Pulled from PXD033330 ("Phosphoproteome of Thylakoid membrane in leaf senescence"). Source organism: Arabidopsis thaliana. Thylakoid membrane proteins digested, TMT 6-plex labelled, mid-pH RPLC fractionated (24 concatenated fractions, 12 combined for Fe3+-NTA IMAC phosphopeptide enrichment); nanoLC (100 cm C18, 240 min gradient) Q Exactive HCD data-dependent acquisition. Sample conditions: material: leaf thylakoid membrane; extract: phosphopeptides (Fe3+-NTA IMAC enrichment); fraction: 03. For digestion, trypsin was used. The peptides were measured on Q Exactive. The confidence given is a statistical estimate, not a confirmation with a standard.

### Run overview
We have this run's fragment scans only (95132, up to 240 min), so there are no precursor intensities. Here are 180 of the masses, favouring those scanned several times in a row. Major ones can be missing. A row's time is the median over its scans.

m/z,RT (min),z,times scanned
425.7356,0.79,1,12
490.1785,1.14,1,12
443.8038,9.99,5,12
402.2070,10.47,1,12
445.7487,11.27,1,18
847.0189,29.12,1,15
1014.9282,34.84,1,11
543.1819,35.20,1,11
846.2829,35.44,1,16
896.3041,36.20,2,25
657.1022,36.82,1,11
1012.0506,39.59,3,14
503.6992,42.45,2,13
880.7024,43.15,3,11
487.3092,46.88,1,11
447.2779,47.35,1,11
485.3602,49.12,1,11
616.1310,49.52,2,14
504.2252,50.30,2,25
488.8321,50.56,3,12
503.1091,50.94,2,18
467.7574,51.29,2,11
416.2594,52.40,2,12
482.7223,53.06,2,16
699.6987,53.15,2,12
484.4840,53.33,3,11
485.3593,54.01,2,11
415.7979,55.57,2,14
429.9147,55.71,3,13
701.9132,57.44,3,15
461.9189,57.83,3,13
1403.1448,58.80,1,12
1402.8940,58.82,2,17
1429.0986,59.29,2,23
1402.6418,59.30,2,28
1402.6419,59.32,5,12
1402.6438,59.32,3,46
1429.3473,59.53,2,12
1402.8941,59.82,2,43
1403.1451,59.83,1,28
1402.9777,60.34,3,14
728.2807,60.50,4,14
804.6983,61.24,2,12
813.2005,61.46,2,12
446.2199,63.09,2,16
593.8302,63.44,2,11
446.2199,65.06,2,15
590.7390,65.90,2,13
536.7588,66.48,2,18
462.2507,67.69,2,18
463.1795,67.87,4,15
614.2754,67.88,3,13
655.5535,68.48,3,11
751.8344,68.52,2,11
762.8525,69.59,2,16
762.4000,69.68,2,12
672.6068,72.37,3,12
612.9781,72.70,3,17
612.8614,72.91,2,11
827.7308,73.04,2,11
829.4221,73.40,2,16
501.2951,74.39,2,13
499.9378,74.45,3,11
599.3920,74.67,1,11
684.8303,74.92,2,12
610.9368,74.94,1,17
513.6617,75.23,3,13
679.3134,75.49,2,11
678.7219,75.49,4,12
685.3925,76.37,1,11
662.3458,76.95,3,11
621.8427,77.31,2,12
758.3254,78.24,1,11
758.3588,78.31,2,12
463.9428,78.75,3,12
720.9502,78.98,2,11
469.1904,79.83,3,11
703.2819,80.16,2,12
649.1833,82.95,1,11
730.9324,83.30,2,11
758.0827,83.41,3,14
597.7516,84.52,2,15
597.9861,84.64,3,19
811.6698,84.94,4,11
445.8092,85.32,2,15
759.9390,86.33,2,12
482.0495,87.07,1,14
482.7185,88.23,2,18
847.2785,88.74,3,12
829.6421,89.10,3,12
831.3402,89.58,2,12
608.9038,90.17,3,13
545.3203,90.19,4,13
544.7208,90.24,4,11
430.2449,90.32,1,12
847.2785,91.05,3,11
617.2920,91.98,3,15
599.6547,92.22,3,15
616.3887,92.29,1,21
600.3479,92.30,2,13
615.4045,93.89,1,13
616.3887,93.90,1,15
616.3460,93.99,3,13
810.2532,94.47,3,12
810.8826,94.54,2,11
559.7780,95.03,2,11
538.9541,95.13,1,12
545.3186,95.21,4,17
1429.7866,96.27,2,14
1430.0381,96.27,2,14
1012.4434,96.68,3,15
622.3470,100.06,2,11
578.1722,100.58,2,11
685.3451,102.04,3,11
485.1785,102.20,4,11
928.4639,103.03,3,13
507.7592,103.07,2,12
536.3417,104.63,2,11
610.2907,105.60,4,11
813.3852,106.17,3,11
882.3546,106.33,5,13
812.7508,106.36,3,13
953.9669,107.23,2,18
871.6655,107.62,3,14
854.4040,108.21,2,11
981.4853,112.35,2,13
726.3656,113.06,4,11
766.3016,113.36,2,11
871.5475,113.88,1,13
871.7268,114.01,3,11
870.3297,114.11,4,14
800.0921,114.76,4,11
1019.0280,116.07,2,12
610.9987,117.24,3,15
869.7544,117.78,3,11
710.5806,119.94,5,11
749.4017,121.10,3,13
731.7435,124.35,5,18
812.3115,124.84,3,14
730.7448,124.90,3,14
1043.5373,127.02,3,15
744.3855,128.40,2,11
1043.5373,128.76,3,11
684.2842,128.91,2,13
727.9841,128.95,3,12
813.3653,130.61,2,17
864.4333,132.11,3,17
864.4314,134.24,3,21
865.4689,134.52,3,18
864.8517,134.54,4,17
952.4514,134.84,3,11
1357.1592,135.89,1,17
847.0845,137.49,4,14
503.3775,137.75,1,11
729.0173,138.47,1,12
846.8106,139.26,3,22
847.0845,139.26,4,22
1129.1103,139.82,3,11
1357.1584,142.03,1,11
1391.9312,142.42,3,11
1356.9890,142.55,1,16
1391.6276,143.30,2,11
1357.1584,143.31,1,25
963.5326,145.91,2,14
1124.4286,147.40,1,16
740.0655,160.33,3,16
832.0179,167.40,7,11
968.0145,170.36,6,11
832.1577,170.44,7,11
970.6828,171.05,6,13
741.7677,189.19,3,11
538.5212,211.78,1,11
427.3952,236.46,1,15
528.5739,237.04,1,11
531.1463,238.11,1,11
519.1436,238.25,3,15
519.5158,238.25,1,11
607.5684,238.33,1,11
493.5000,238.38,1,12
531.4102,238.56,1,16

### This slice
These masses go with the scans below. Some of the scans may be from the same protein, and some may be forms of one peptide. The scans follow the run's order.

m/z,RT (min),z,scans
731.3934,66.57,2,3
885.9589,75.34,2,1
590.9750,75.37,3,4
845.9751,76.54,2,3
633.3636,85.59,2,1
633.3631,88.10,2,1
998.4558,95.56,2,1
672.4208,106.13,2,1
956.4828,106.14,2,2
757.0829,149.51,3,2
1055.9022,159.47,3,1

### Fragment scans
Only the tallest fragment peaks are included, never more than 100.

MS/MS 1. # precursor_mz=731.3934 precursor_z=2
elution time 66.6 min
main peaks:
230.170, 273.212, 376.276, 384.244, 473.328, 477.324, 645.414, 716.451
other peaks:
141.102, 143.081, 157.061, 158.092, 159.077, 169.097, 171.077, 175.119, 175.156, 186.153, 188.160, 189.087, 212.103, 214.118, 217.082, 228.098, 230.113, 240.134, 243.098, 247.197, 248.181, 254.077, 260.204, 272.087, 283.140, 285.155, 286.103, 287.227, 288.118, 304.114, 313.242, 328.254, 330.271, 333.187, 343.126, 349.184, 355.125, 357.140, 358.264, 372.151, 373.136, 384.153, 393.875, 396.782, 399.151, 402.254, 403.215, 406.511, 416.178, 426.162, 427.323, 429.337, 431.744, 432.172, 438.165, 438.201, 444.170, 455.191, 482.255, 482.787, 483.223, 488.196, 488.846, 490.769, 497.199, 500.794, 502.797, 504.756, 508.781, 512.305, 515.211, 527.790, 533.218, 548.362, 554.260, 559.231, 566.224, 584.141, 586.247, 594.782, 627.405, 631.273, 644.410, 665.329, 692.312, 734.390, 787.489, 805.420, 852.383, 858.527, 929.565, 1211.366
Marked peaks: 376.276 y1 | 477.324 y2 | 548.362 y3 | 645.414 y4 | 716.451 y5 | 787.489 y6 | 858.527 y7 | 929.565 y8 | 217.082 b2 | 304.114 b3 | 533.218 b6 | 358.264 y1-H2O | 627.405 y4-H2O | 286.103 b3-H2O | 373.136 b4-H2O | 444.170 b5-H2O | 515.211 b6-H2O | 586.247 b7-H2O | 189.087 a2 | 212.103 internal SAA-H2O | 214.118 internal AAA | 230.113 internal SAA | 240.134 internal AAP | 285.155 internal AAAA | 230.170 tag ion
Candidate: TDSSAAAAAAPATK[+229.1629]
Est. probability: 0.99
From: Photosystem I reaction center subunit II-1, chloroplastic (psaD1, Q9S7H1)

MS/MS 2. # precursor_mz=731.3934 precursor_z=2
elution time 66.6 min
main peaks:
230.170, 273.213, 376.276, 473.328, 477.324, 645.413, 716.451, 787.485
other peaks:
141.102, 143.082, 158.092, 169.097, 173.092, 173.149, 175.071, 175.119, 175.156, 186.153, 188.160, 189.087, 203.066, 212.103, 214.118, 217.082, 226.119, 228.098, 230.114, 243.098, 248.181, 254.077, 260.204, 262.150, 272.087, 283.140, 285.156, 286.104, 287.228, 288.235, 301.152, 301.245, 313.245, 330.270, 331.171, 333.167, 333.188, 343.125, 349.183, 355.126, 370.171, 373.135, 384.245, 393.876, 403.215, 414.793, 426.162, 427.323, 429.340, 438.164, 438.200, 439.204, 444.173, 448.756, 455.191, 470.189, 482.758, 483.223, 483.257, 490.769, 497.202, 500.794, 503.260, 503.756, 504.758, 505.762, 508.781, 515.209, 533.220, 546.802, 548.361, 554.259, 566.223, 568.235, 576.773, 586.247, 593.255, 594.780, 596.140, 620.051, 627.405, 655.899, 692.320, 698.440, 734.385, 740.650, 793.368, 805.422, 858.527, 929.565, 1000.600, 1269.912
The same precursor as scan 1 and at about the same time. Shared peaks include scan 1's y1, y2, y3, y4, y5, y6, y7 and y8.
Marked peaks: 376.276 y1 | 477.324 y2 | 548.361 y3 | 645.413 y4 | 716.451 y5 | 787.485 y6 | 858.527 y7 | 929.565 y8 | 1000.600 y9 | 217.082 b2 | 533.220 b6 | 627.405 y4-H2O | 698.440 y5-H2O | 286.104 b3-H2O | 373.135 b4-H2O | 444.173 b5-H2O | 515.209 b6-H2O | 586.247 b7-H2O | 189.087 a2 | 212.103 internal SAA-H2O | 214.118 internal AAA | 230.114 internal SAA | 285.156 internal AAAA | 301.152 internal SAAA | 230.170 tag ion
Candidate: TDSSAAAAAAPATK[+229.1629]
Est. probability: 0.99
From: Photosystem I reaction center subunit II-1, chloroplastic (psaD1, Q9S7H1)

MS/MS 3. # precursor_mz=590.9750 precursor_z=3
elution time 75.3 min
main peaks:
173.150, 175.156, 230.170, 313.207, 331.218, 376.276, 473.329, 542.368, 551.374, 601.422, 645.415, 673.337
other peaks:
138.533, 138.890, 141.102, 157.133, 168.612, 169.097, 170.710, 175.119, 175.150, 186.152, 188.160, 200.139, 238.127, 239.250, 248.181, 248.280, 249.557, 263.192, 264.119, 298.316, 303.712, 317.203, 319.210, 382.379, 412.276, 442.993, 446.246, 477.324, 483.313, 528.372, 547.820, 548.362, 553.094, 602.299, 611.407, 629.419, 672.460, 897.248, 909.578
Marked peaks: 376.276 y1 | 477.324 y2 | 548.362 y3 | 645.415 y4 | 331.218 b1 | 446.246 b2 | 602.299 b4-H3PO4 | 673.337 b5-H3PO4 | 230.170 tag ion
Candidate: [+229.1629]-TDSS[+79.9663]AAAAAAPATK[+229.1629]
Est. probability: 0.50
Other possibilities: [+229.1629]-TDS[+79.9663]SAAAAAAPATK[+229.1629], 0.50
Same sequence; the site is what is uncertain.
From: Photosystem I reaction center subunit II-1, chloroplastic (psaD1, Q9S7H1)

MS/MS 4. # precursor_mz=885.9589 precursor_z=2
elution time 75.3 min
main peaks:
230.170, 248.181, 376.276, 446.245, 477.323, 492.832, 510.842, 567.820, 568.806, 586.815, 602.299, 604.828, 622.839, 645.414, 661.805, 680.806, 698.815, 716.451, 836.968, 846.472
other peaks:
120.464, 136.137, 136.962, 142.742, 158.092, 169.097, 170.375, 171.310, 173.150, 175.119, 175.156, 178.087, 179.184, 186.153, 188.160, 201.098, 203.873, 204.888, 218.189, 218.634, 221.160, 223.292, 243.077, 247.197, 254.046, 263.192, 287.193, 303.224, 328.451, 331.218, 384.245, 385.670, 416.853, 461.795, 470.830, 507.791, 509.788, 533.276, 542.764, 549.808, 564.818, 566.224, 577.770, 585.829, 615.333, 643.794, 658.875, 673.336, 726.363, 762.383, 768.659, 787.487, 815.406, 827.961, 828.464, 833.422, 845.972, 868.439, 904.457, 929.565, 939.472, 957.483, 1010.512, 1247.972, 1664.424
Relative to scan 1, this peptide measures about 309.13 Da heavier. Shared peaks include scan 1's y1, y2, y4, y5, y6 and y8.
Marked peaks: 376.276 y1 | 477.323 y2 | 645.414 y4 | 716.451 y5 | 787.487 y6 | 929.565 y8 | 331.218 b1 | 446.245 b2 | 533.276 b3 | 602.299 b4-H3PO4 | 673.336 b5-H3PO4 | 815.406 b7-H3PO4 | 957.483 b9-H3PO4 | 303.224 a1 | 836.968 precursor-H3PO4^2 | 230.170 tag ion
Candidate: [+229.1629]-TDSS[+79.9663]AAAAAAPATK[+229.1629]
Est. probability: 0.98
From: Photosystem I reaction center subunit II-1, chloroplastic (psaD1, Q9S7H1)

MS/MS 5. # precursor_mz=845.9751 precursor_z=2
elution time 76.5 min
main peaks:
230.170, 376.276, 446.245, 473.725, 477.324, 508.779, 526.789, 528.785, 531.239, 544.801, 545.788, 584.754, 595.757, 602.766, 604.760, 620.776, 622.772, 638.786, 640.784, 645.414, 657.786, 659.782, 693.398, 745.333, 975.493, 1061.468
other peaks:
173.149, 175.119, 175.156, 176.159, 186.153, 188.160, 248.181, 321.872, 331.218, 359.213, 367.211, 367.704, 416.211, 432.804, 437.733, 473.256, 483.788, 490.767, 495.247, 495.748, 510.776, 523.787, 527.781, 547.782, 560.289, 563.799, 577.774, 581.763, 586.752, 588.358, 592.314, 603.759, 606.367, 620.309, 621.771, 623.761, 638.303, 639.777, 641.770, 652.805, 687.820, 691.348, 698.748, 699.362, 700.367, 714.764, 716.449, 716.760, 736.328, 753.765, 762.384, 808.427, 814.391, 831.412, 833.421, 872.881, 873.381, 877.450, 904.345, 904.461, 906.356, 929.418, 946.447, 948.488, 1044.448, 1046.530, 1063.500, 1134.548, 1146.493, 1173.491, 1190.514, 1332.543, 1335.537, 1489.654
Relative to scan 1, this peptide measures about 229.16 Da heavier. Shared peaks include scan 1's y1, y2, y4 and y5. Shifted by that mass: that scan's b2 to 446.245, b6 to 762.384.
Marked peaks: 376.276 y1 | 477.324 y2 | 645.414 y4 | 716.449 y5 | 331.218 b1 | 446.245 b2 | 620.309 b4 | 691.348 b5 | 762.384 b6 | 833.421 b7 | 904.461 b8 | 975.493 b9 | 1046.530 b10 | 592.314 a4 | 230.170 tag ion
Candidate: [+229.1629]-TDSSAAAAAAPATK[+229.1629]
Est. probability: 0.99
From: Photosystem I reaction center subunit II-1, chloroplastic (psaD1, Q9S7H1)

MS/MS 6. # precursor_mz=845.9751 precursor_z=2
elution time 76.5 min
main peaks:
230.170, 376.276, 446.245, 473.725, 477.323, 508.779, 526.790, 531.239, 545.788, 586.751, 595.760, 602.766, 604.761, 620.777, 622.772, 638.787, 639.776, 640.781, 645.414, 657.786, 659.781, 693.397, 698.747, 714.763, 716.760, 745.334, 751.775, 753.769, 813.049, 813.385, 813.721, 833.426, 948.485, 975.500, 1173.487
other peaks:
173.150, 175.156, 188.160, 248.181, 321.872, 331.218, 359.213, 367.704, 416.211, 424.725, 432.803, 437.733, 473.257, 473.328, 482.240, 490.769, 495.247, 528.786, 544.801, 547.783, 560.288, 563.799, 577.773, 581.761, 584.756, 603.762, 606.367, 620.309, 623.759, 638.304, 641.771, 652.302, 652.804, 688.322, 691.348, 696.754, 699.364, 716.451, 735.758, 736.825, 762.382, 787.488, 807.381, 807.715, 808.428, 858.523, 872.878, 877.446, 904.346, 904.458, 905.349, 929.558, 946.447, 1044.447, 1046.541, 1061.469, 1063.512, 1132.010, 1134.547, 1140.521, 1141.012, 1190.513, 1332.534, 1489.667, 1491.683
The same precursor as scan 5 and at about the same time. The peaks in common include scan 5's b7, b8, b9, b10, y1, y2, y4 and y5.
Marked peaks: 376.276 y1 | 477.323 y2 | 645.414 y4 | 716.451 y5 | 787.488 y6 | 858.523 y7 | 929.558 y8 | 331.218 b1 | 446.245 b2 | 620.309 b4 | 691.348 b5 | 762.382 b6 | 833.426 b7 | 904.458 b8 | 975.500 b9 | 1046.541 b10 | 230.170 tag ion
Candidate: [+229.1629]-TDSSAAAAAAPATK[+229.1629]
Est. probability: 0.99
From: Photosystem I reaction center subunit II-1, chloroplastic (psaD1, Q9S7H1)

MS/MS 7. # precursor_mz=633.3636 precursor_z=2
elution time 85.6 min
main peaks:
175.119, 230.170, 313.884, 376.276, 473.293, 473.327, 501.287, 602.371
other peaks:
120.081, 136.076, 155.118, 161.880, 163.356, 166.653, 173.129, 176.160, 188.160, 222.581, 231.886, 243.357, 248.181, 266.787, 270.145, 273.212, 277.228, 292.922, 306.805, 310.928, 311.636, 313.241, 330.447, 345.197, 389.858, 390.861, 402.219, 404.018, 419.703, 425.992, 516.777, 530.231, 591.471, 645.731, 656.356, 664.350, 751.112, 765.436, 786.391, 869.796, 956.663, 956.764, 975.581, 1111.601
Marked peaks: 376.276 y1 | 602.371 y3 | 765.436 y4 | 345.197 b1 | 402.219 b2 | 501.287 b3 | 664.350 b4 | 473.293 a3 | 136.076 Imm-Y | 230.170 tag ion
Candidate: [+229.1629]-DGVYPEK[+229.1629]
Est. probability: 0.95
From: Photosystem I reaction center subunit II-1, chloroplastic (psaD1, Q9S7H1) (or a close relative)

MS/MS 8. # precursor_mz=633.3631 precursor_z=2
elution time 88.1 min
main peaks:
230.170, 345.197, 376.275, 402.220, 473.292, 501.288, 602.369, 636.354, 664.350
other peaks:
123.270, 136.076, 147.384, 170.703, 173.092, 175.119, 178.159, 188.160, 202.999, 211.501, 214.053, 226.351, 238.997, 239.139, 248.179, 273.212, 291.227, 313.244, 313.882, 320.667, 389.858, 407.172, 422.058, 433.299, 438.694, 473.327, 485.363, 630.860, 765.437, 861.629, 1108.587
The same precursor as scan 7, but 3 min later. Recurring here: scan 7's b1, b2, b3, b4, y1, y3 and y4.
Marked peaks: 376.275 y1 | 602.369 y3 | 765.437 y4 | 345.197 b1 | 402.220 b2 | 501.288 b3 | 664.350 b4 | 473.292 a3 | 636.354 a4 | 136.076 Imm-Y | 230.170 tag ion
Candidate: [+229.1629]-DGVYPEK[+229.1629]
Est. probability: 0.95
From: Photosystem I reaction center subunit II-1, chloroplastic (psaD1, Q9S7H1) (or a close relative)

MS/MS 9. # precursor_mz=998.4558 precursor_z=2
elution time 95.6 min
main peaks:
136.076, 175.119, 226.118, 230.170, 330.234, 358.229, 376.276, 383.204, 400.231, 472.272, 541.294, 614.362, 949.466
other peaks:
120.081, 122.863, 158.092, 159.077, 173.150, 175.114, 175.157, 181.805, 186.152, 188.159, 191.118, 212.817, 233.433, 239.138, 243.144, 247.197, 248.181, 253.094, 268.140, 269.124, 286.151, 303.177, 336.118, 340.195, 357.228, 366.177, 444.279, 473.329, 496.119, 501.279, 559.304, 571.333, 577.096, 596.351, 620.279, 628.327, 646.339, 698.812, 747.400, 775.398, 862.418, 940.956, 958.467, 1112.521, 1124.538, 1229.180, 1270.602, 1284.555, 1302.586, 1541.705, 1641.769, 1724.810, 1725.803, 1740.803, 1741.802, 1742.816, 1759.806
Marked peaks: 175.119 y1 | 303.177 y2 | 400.231 y3 | 501.279 y4 | 614.362 y5 | 949.466 y8 | 1270.602 y11 | 358.229 b1 | 472.272 b2 | 559.304 b3 | 158.092 y1-NH3 | 286.151 y2-NH3 | 383.204 y3-NH3 | 596.351 y5-H2O | 541.294 b3-H2O | 628.327 b4-H3PO4 | 775.398 b5-H3PO4 | 862.418 b6-H3PO4 | 1112.521 b8-H3PO4 | 330.234 a1 | 444.279 a2 | 226.118 internal PQ | 336.118 internal YGD | 120.081 Imm-F | 136.076 Imm-Y | 230.170 tag ion
Candidate: [+229.1629]-QNSS[+79.9663]FSSYGDLTPQR
Est. probability: 0.70
Other possibilities: [+229.1629]-QNSSFS[+79.9663]SYGDLTPQR, 0.15; [+229.1629]-QNS[+79.9663]SFSSYGDLTPQR, 0.10
Same sequence; the site is what is uncertain.
From: Regulator of Vps4 activity in the MVB pathway protein (ISTL1, F4HUX0)

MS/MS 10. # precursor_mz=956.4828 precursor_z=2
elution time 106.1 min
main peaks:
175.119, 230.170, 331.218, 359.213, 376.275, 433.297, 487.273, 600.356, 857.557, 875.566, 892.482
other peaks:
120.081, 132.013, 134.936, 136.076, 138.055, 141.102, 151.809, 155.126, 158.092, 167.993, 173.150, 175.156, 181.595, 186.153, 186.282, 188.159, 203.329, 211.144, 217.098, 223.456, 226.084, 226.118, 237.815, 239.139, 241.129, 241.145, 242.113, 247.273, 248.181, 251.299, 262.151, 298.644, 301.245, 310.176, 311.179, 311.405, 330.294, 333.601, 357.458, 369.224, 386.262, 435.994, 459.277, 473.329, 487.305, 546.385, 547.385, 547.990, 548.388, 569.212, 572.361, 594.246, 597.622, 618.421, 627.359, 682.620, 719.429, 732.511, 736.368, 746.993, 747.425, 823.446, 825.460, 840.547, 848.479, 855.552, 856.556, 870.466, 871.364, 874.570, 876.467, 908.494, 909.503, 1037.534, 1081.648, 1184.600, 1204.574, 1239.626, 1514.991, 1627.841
Marked peaks: 175.119 y1 | 359.213 b1 | 487.273 b2 | 600.356 b3 | 747.425 b4 | 876.467 b5 | 158.092 y1-NH3 | 627.359 y7-CH4SO | 825.460 y9-CH4SO | 1204.574 b8-NH3 | 331.218 a1 | 459.277 a2 | 572.361 a3 | 719.429 a4 | 120.081 Imm-F | 230.170 tag ion
Candidate: [+229.1629]-EQIFEM[+15.9949]PTGGAAIM[+15.9949]R
Est. probability: 0.90
From: Photosystem I reaction center subunit II-1, chloroplastic (psaD1, Q9S7H1) (or a close relative)

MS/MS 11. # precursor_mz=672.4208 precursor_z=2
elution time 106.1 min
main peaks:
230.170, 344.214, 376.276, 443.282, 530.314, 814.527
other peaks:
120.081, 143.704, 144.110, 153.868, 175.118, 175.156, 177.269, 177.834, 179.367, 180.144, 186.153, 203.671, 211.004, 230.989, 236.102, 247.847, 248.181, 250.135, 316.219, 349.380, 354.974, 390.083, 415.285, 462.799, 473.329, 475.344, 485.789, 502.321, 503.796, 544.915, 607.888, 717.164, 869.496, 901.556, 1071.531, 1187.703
Marked peaks: 376.276 y1 | 475.344 y2 | 814.527 y5 | 901.556 y6 | 344.214 b1 | 443.282 b2 | 530.314 b3 | 869.496 b6 | 316.219 a1 | 415.285 a2 | 502.321 a3 | 230.170 tag ion
Candidate: [+229.1629]-NVSPIEVK[+229.1629]
Est. probability: 0.98
From: Photosystem I reaction center subunit II-1, chloroplastic (psaD1, Q9S7H1) (or a close relative)

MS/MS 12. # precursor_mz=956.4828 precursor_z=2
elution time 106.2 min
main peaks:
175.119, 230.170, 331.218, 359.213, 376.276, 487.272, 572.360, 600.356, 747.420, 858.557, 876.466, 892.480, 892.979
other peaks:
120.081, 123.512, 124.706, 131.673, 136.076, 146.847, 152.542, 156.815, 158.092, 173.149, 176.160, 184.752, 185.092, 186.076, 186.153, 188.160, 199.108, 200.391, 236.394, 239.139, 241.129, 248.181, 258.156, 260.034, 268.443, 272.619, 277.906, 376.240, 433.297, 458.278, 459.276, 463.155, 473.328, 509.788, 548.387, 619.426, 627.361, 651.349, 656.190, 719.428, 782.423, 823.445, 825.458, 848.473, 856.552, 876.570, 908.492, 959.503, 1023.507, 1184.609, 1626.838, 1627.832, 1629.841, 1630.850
Same precursor as scan 10 and at about the same time. Shared peaks include that scan's b1, b2, b3, b4, b5 and y1.
Marked peaks: 175.119 y1 | 359.213 b1 | 487.272 b2 | 600.356 b3 | 747.420 b4 | 876.466 b5 | 1023.507 b6 | 158.092 y1-NH3 | 258.156 y2-CH4SO | 627.361 y7-CH4SO | 825.458 y9-CH4SO | 959.503 b6-CH4SO | 331.218 a1 | 459.276 a2 | 572.360 a3 | 719.428 a4 | 848.473 a5 | 120.081 Imm-F | 230.170 tag ion
Candidate: [+229.1629]-EQIFEM[+15.9949]PTGGAAIM[+15.9949]R
Est. probability: 0.99
From: Photosystem I reaction center subunit II-1, chloroplastic (psaD1, Q9S7H1) (or a close relative)

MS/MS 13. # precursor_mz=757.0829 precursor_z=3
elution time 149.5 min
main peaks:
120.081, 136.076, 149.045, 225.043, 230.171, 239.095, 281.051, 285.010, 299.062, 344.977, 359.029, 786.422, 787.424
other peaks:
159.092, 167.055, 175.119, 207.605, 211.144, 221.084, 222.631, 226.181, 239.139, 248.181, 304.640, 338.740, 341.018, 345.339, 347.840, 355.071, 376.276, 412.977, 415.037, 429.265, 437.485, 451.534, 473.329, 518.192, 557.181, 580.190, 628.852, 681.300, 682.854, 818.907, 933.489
Marked peaks: 376.276 y1 | 473.329 y2 | 429.265 b2 | 786.422 b5 | 933.489 b6 | 120.081 Imm-F | 136.076 Imm-Y | 159.092 Imm-W | 230.171 tag ion
Candidate: [+229.1629]-AQVEEFYVITWNSPK[+229.1629]
Est. probability: 0.90
From: Photosystem I reaction center subunit II-1, chloroplastic (psaD1, Q9S7H1) (or a close relative)

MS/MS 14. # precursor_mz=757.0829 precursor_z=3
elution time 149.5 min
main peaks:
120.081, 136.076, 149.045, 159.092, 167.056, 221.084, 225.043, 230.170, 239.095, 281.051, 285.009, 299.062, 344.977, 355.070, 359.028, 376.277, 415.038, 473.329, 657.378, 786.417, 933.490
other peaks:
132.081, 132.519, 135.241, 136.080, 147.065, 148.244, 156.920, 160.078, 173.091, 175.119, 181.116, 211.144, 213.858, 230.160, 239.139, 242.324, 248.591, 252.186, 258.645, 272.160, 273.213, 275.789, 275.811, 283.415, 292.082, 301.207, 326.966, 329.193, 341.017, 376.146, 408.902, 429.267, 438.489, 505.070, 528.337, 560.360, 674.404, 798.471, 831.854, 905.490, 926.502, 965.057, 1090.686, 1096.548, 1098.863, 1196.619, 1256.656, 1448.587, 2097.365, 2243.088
The same precursor as scan 13 and at about the same time. Recurring here: scan 13's b2, b5, b6, y1 and y2.
Marked peaks: 376.277 y1 | 473.329 y2 | 560.360 y3 | 674.404 y4 | 301.207 b1 | 429.267 b2 | 528.337 b3 | 657.378 b4 | 786.417 b5 | 933.490 b6 | 1096.548 b7 | 329.193 y4-NH3^2 | 273.213 a1 | 905.490 a6 | 120.081 Imm-F | 136.076 Imm-Y | 159.092 Imm-W | 230.170 tag ion
Candidate: [+229.1629]-AQVEEFYVITWNSPK[+229.1629]
Est. probability: 0.99
From: Photosystem I reaction center subunit II-1, chloroplastic (psaD1, Q9S7H1) (or a close relative)

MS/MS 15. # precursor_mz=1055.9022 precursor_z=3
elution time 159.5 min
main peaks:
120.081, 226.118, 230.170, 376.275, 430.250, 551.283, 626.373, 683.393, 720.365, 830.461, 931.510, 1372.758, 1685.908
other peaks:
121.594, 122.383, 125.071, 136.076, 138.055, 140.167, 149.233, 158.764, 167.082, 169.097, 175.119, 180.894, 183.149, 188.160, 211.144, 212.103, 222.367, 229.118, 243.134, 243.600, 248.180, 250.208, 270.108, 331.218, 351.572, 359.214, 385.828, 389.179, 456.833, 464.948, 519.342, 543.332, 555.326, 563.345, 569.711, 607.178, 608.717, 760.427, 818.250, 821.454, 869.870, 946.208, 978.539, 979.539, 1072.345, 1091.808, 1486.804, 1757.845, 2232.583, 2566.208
Marked peaks: 175.119 y1 | 760.427 y8 | 978.539 y10 | 1372.758 y14 | 359.214 b1 | 430.250 b2 | 626.373 b4 | 683.393 b5 | 830.461 b6 | 931.510 b7 | 331.218 a1 | 551.283 internal PPQLD | 120.081 Imm-F | 230.170 tag ion | 979.539 y10 13C
Candidate: [+229.1629]-EAPVGFTPPQLDPNTPSPIFAGSTGGLLR
Est. probability: 0.90
From: Photosystem I reaction center subunit II-1, chloroplastic (psaD1, Q9S7H1) (or a close relative)

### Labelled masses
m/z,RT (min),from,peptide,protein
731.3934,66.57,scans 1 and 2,TDSSAAAAAAPATK[+229.1629],psaD1
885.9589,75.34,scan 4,[+229.1629]-TDSS[+79.9663]AAAAAAPATK[+229.1629],psaD1
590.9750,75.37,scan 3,[+229.1629]-TDSS[+79.9663]AAAAAAPATK[+229.1629] (site uncertain),psaD1
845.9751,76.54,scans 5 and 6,[+229.1629]-TDSSAAAAAAPATK[+229.1629],psaD1
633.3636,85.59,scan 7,[+229.1629]-DGVYPEK[+229.1629],psaD1 (or a close relative)
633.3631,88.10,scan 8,[+229.1629]-DGVYPEK[+229.1629],psaD1 (or a close relative)
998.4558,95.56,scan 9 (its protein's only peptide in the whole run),[+229.1629]-QNSS[+79.9663]FSSYGDLTPQR (site uncertain),ISTL1 (rests on one peptide)
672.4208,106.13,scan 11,[+229.1629]-NVSPIEVK[+229.1629],psaD1 (or a close relative)
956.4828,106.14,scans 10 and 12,[+229.1629]-EQIFEM[+15.9949]PTGGAAIM[+15.9949]R,psaD1 (or a close relative)
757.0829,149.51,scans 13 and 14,[+229.1629]-AQVEEFYVITWNSPK[+229.1629],psaD1 (or a close relative)
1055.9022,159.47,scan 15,[+229.1629]-EAPVGFTPPQLDPNTPSPIFAGSTGGLLR,psaD1 (or a close relative)

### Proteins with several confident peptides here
- Scans 1, 2, 3, 4, 5, 6, 7, 8, 10, 11, 12, 13, 14 and 15: 6 peptides of Photosystem I reaction center subunit II-1, chloroplastic (psaD1, Q9S7H1). These scans cover residues 48-90, 92-121, 168-174 and 192-199 of its 208 residues. 5 of the peptides could also come from a close relative.